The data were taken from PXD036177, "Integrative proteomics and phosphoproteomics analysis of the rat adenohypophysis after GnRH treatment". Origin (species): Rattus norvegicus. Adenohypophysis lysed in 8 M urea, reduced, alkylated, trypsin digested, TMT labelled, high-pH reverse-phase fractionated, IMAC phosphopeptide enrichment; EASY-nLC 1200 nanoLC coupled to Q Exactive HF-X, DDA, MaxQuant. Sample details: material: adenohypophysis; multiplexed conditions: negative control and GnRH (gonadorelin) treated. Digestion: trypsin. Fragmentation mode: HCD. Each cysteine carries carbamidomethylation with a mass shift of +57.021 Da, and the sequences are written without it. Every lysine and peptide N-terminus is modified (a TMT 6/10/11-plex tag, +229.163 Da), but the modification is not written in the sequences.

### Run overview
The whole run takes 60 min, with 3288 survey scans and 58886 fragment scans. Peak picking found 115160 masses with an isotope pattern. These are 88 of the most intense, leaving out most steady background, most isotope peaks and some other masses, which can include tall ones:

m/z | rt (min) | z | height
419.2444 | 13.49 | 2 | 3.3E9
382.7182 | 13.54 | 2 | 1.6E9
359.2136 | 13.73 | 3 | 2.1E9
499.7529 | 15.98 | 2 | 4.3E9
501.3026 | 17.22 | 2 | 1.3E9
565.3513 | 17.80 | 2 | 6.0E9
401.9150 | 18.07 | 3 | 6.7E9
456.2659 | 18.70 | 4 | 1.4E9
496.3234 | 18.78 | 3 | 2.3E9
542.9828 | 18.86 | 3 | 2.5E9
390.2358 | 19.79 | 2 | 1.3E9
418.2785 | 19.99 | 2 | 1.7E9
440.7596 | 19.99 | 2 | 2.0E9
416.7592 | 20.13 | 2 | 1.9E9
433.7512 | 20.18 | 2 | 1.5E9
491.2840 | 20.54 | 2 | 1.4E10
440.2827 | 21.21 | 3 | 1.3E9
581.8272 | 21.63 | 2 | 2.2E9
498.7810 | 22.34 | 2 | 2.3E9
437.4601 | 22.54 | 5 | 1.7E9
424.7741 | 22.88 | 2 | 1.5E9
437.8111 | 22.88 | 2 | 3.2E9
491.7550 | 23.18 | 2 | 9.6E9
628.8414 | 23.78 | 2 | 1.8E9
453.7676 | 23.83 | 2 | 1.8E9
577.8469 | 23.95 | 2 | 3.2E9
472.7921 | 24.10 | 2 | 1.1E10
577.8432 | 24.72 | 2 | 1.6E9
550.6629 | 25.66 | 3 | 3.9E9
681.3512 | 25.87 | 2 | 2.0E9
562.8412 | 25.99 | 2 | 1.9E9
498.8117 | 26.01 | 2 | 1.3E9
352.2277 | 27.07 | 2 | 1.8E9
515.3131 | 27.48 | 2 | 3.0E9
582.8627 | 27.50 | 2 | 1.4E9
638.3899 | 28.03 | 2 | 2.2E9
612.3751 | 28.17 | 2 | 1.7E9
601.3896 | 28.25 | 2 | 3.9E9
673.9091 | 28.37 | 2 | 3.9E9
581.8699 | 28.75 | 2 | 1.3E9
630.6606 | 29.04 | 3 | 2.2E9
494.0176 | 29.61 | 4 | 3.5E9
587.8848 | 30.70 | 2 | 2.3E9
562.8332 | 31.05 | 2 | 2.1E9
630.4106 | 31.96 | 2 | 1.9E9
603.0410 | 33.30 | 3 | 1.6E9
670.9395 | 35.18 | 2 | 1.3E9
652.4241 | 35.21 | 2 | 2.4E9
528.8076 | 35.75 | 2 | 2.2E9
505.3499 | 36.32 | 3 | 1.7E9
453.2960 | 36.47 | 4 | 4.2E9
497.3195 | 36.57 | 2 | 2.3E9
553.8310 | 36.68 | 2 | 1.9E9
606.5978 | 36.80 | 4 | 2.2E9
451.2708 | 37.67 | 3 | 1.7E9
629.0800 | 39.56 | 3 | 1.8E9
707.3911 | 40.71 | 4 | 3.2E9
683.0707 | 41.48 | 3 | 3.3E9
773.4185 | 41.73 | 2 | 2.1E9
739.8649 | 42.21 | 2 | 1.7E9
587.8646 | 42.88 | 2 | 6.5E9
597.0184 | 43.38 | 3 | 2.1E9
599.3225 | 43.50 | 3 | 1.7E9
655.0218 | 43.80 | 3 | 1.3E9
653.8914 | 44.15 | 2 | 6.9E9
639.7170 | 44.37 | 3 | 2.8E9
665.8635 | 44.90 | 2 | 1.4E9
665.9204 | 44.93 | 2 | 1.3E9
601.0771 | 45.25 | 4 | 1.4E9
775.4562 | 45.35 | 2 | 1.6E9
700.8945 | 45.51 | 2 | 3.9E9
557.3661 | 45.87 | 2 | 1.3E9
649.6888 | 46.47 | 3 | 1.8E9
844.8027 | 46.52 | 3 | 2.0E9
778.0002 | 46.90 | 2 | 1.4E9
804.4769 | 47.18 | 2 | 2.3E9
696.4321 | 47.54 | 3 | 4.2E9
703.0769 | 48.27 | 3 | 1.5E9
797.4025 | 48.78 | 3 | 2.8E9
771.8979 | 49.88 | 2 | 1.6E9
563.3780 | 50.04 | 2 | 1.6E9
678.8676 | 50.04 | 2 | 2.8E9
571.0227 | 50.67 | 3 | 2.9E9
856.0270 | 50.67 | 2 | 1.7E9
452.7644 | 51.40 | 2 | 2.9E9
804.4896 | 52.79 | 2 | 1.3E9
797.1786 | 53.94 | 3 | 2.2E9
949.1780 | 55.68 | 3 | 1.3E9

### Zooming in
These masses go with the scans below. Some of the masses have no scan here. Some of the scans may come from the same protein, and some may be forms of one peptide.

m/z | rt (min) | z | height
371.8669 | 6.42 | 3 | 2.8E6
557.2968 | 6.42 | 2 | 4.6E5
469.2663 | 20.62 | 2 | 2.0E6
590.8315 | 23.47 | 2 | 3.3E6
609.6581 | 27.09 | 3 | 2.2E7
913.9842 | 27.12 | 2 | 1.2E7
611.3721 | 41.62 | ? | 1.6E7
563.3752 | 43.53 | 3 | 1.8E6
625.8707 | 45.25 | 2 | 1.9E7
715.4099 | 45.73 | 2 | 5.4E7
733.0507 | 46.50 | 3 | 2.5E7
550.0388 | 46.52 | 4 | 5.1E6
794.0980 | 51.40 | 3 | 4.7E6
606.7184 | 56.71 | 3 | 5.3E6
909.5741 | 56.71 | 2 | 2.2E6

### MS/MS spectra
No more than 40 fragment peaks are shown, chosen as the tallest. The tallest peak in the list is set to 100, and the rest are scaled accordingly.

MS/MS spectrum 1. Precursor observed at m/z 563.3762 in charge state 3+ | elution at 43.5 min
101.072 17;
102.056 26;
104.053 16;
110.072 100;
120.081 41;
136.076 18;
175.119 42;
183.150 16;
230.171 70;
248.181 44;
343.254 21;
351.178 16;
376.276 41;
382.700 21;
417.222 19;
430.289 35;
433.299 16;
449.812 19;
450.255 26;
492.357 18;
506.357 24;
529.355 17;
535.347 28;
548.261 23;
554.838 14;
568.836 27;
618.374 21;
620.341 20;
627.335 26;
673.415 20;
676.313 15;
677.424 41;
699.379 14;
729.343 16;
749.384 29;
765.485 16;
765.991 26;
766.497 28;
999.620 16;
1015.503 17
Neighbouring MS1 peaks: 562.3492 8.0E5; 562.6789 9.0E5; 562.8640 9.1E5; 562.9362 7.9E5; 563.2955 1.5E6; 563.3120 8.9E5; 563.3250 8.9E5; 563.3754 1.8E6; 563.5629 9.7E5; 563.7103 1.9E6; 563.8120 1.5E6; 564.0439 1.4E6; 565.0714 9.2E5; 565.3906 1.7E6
Likeliest peptide: IKPTLPFGK, probability 99%
From: Hematopoietic prostaglandin D synthase (Hpgds, O35543)
Annotated peaks:
mz,ion
230.171,cleaved tag
677.424,y4+
120.081,imm(F)
376.276,y1+
506.357,b5++
343.254,b1+
449.812,b4++
433.299,y2+

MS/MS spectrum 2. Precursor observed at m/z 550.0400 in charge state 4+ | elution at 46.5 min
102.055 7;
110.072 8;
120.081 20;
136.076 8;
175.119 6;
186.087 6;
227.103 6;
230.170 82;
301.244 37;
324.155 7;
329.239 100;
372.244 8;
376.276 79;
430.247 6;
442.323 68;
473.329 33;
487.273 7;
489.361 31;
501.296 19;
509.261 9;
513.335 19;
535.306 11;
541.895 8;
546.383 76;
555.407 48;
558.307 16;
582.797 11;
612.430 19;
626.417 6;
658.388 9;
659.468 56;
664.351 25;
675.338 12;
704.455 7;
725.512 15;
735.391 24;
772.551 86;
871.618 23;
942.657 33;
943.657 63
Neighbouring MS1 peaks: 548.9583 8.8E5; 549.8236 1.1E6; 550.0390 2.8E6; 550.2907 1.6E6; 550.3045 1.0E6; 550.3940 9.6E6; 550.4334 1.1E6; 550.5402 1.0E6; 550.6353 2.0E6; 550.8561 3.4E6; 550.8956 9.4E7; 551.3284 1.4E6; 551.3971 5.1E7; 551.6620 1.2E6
Likeliest peptide: AAYEALGQFCCALHK, probability 99%
From: Importin 4 (Predicted), isoform CRA_b (Ipo4, A6KH24)
Annotated peaks:
mz,ion
230.170,cleaved tag
376.276,y1+
664.351,b4+
735.391,b5+
120.081,imm(F)
513.335,y2+
675.338,y9++
535.306,b3+
582.797,y7++
509.261,y6++
372.244,b2+
136.076,imm(Y)
110.072,imm(H)
102.055,imm(E)
626.417,y3+

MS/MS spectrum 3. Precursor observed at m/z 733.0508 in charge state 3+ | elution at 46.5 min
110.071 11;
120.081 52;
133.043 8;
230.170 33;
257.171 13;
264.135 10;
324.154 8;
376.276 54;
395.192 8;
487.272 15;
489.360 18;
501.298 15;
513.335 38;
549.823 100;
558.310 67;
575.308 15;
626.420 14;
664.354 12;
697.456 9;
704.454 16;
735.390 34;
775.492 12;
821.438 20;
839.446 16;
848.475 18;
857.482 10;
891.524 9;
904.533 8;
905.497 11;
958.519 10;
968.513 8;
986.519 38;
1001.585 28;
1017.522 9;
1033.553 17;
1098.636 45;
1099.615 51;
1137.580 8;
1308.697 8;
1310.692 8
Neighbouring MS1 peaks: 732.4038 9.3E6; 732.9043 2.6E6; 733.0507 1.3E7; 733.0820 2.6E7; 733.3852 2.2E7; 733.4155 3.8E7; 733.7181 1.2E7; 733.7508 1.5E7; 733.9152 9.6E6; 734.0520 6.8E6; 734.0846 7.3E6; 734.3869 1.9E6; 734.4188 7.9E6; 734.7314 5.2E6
The same neutral mass as scan 2, at another charge and at about the same time. Shared peaks include that scan's b4+, b5+, y1+, y2+ and y3+.
Likeliest peptide: AAYEALGQFCCALHK, probability 99%
From: Importin 4 (Predicted), isoform CRA_b (Ipo4, A6KH24)
Annotated peaks:
mz,ion
376.276,y1+
120.081,imm(F)
513.335,y2+
735.390,b5+
230.170,cleaved tag
848.475,b6+
1033.553,b8+
626.420,y3+
257.171,y2++
664.354,b4+
110.071,imm(H)
905.497,b7+
857.482,y5+
697.456,y4+
1017.522,y6+
133.043,imm(C(cam))

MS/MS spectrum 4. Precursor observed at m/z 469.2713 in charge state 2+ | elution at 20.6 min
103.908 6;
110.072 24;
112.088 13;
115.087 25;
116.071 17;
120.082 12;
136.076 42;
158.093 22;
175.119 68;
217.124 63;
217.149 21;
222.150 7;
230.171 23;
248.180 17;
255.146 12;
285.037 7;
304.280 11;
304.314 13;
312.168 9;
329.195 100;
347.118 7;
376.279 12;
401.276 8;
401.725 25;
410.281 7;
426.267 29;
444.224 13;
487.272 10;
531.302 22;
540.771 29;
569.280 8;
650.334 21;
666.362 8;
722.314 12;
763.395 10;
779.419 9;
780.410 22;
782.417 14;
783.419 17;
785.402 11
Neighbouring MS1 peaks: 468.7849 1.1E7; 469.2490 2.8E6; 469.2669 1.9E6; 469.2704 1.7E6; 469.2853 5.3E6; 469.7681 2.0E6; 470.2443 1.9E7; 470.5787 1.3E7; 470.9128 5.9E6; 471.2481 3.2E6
Likeliest peptide: no peptide assigned

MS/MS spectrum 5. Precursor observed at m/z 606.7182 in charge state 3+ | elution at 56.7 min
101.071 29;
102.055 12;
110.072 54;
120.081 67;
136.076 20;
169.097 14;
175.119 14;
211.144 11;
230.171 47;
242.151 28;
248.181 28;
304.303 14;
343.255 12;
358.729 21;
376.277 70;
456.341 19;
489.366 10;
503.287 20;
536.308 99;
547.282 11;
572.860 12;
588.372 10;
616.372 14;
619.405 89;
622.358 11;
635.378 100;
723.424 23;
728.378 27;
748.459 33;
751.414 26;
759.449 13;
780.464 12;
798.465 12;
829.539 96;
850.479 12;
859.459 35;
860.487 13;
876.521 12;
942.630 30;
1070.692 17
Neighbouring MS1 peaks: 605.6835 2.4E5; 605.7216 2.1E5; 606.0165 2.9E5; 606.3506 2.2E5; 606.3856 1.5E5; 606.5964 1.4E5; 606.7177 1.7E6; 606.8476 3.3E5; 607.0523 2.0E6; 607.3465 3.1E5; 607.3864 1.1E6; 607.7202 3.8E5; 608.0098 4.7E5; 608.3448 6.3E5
Likeliest peptide: LLYPLLQIVCK, probability 99%
From: Importin 4 (Predicted), isoform CRA_b (Ipo4, A6KH24)
Annotated peaks:
mz,ion
635.378,y3+
536.308,y2+
829.539,b5+
619.405,b3+
376.277,y1+
230.171,cleaved tag
748.459,y4+
942.630,b6+
101.071,imm(Q)
242.151,internal LQ
136.076,imm(Y)
456.341,b2+
1070.692,b7+
343.255,b1+
876.521,y5+
211.144,internal PL

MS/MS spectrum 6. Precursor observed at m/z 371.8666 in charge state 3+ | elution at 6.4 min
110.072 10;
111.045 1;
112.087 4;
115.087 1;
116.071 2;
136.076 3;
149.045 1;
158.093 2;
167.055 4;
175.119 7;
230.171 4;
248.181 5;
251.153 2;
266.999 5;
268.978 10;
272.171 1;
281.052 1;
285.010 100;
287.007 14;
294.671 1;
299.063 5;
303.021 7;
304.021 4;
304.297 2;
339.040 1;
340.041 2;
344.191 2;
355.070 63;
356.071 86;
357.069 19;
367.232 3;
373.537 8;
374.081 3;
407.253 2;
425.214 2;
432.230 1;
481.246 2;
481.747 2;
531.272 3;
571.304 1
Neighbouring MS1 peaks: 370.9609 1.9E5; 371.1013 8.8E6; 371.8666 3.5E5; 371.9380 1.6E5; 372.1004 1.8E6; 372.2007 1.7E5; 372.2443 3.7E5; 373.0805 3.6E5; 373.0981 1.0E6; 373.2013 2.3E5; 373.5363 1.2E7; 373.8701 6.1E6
Likeliest peptide: RDSTSYR, probability 90%
From: RNA helicase (Ddx17, A6HSS3)
Annotated peaks:
mz,ion
175.119,y1+
230.171,cleaved tag
112.087,imm(R-NH3)
136.076,imm(Y)
251.153,b2++
158.093,y1-NH3+
425.214,y3+
571.304,b3-NH3+
294.671,b3++

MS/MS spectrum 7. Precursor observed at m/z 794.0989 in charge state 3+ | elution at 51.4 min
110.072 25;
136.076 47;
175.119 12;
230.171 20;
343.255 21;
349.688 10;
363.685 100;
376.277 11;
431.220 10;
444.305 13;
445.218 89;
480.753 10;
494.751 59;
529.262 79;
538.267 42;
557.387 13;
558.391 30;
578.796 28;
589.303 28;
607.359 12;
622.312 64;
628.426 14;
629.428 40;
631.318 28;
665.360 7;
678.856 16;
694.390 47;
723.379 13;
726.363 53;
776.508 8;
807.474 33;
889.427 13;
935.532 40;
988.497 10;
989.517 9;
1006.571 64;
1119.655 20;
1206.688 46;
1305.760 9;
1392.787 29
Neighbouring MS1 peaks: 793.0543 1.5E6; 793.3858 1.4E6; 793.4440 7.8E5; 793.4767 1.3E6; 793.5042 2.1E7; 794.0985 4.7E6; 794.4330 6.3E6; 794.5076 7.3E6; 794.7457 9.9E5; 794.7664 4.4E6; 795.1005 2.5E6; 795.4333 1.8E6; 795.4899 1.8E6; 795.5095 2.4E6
Likeliest peptide: ETEHYVSVSLAQLSATIFR, probability 99%
From: Importin 4 (Predicted), isoform CRA_b (Ipo4, A6KH24)
Annotated peaks:
mz,ion
363.685,b4++
445.218,b5++
529.262,b7-H2O++
622.312,b9-H2O++
1006.571,y9+
494.751,b6++
726.363,b4+
136.076,imm(Y)
694.390,y6+
1206.688,y11+
538.267,b7++
935.532,y8+
807.474,y7+
1392.787,y13+
578.796,b8-H2O++
589.303,b3+
631.318,b9++
110.072,imm(H)
1119.655,y10+
230.171,cleaved tag
678.856,b10-H2O++
723.379,b11++
889.427,b5+
607.359,y5+
175.119,y1+
988.497,b6+
1305.760,y12+

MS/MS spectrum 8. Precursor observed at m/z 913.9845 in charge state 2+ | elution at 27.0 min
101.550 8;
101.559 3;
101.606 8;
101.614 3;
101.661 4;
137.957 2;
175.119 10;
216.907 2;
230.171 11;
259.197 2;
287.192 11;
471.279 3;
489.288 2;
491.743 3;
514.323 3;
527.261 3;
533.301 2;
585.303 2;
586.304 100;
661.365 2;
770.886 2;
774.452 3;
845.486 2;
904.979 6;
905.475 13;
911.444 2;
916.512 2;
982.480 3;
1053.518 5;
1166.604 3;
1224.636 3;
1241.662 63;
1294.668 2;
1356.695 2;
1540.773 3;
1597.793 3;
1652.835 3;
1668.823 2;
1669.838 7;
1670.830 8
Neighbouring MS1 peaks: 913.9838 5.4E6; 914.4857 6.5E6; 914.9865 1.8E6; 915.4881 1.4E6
Likeliest peptide: GPSDPNNAALQSSLAR, probability 99%
From: Importin 4 (Predicted), isoform CRA_b (Ipo4, A6KH24)
Annotated peaks:
mz,ion
586.304,b4+
1241.662,y12+
905.475,p-NH3++
230.171,cleaved tag
287.192,b1+
175.119,y1+
904.979,p-H2O++
1053.518,b9+
1166.604,b10+
1540.773,y15+
1224.636,y12-NH3+
1652.835,b15+
471.279,b3+
982.480,b8+
774.452,y7+
1294.668,b11+
845.486,y8+
661.365,y6+
916.512,y9+
911.444,b7+
533.301,y5+
1356.695,y13+
259.197,a1+
770.886,y15++

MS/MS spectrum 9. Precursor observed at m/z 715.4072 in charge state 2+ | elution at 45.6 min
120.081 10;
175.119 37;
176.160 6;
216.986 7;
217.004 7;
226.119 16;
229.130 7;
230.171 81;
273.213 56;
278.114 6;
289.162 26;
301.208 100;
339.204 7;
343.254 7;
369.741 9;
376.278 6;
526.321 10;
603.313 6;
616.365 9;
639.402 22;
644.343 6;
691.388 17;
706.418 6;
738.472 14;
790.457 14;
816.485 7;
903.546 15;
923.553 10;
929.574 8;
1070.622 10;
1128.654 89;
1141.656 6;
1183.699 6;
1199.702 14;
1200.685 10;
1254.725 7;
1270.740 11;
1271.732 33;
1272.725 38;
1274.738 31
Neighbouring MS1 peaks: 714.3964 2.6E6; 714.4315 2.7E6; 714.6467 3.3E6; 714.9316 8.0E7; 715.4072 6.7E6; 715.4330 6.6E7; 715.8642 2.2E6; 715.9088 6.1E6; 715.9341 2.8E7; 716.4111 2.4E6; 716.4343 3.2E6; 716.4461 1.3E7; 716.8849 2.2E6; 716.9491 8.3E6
Likeliest peptide: ICSLILPDNR, probability 90%
From: Importin 4 (Predicted), isoform CRA_b (Ipo4, A6KH24)
Annotated peaks:
mz,ion
230.171,cleaved tag
175.119,y1+
289.162,y2+
929.574,b6+
343.254,b1+
816.485,b5+
1141.656,b8+

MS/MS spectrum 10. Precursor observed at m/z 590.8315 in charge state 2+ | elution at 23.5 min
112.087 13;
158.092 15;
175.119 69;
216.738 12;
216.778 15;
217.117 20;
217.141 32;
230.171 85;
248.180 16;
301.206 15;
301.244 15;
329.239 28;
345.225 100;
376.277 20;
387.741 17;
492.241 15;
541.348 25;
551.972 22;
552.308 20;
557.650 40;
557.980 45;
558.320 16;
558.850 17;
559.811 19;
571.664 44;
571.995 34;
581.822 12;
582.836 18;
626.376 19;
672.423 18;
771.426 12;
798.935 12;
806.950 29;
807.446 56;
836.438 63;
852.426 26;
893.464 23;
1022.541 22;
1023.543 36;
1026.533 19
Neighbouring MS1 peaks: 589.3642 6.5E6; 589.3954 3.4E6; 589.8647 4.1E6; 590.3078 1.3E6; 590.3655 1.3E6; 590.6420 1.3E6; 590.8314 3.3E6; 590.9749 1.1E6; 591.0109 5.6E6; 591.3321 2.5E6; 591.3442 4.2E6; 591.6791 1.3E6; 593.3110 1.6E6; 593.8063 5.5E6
Likeliest peptide: VYQTDGLR, probability 98%
From: Solute carrier family 25 member 36 (Slc25a36, D4ACN9)
Annotated peaks:
mz,ion
345.225,y3+
230.171,cleaved tag
175.119,y1+
836.438,b5+
329.239,b1+
852.426,y7+
893.464,b6+
301.244,a1+
158.092,y1-NH3+
112.087,imm(R-NH3)
581.822,p-H2O++

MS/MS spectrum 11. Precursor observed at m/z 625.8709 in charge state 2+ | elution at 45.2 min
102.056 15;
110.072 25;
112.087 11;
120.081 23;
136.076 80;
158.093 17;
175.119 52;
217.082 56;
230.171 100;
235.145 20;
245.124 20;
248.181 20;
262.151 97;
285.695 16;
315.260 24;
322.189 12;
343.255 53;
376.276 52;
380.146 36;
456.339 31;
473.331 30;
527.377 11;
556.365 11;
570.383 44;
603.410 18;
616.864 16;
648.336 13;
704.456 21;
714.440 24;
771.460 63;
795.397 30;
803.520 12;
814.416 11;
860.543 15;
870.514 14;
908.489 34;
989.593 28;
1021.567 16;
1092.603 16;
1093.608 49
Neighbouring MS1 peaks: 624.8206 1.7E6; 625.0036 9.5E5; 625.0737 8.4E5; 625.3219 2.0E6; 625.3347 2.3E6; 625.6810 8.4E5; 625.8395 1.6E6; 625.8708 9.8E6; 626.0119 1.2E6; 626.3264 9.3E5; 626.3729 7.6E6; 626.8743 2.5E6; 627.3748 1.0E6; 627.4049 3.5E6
Likeliest peptide: LIFTVGESR, probability 99%
From: E3 ubiquitin-protein ligase (Dtx3l, D3Z8X6)
Annotated peaks:
mz,ion
230.171,cleaved tag
262.151,y2+
217.082,internal ES
343.255,b1+
175.119,y1+
908.489,y8+
456.339,b2+
795.397,y7+
989.593,b7+
315.260,a1+
120.081,imm(F)
704.456,b4+
245.124,y2-NH3+
603.410,b3+
158.093,y1-NH3+
616.864,p-H2O++
102.056,imm(E)
860.543,b6+
648.336,y6+
803.520,b5+
112.087,imm(R-NH3)

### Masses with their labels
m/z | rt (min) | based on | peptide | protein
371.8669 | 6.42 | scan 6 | RDSTSYR | Ddx17
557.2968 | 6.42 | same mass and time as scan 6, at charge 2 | RDSTSYR | Ddx17
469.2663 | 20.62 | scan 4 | unlabelled | -
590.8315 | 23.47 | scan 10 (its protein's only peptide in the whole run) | VYQTDGLR | Slc25a36 (rests on one peptide)
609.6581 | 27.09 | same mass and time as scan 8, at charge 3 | GPSDPNNAALQSSLAR | Ipo4
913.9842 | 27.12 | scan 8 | GPSDPNNAALQSSLAR | Ipo4
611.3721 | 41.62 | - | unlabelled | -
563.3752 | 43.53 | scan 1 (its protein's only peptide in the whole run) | IKPTLPFGK | Hpgds (rests on one peptide)
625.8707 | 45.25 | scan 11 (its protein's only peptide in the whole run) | LIFTVGESR | Dtx3l (rests on one peptide)
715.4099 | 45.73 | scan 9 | ICSLILPDNR | Ipo4
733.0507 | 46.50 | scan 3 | AAYEALGQFCCALHK | Ipo4
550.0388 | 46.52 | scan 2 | AAYEALGQFCCALHK | Ipo4
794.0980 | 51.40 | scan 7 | ETEHYVSVSLAQLSATIFR | Ipo4
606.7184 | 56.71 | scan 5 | LLYPLLQIVCK | Ipo4
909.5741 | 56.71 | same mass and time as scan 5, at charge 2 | LLYPLLQIVCK | Ipo4

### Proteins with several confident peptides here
- Scans 2, 3, 5, 7, 8 and 9: 5 peptides of Importin 4 (Predicted), isoform CRA_b (Ipo4, A6KH24). These scans cover residues 91-109, 391-401, 717-731, 736-751 and 1026-1035 of its 1081 residues.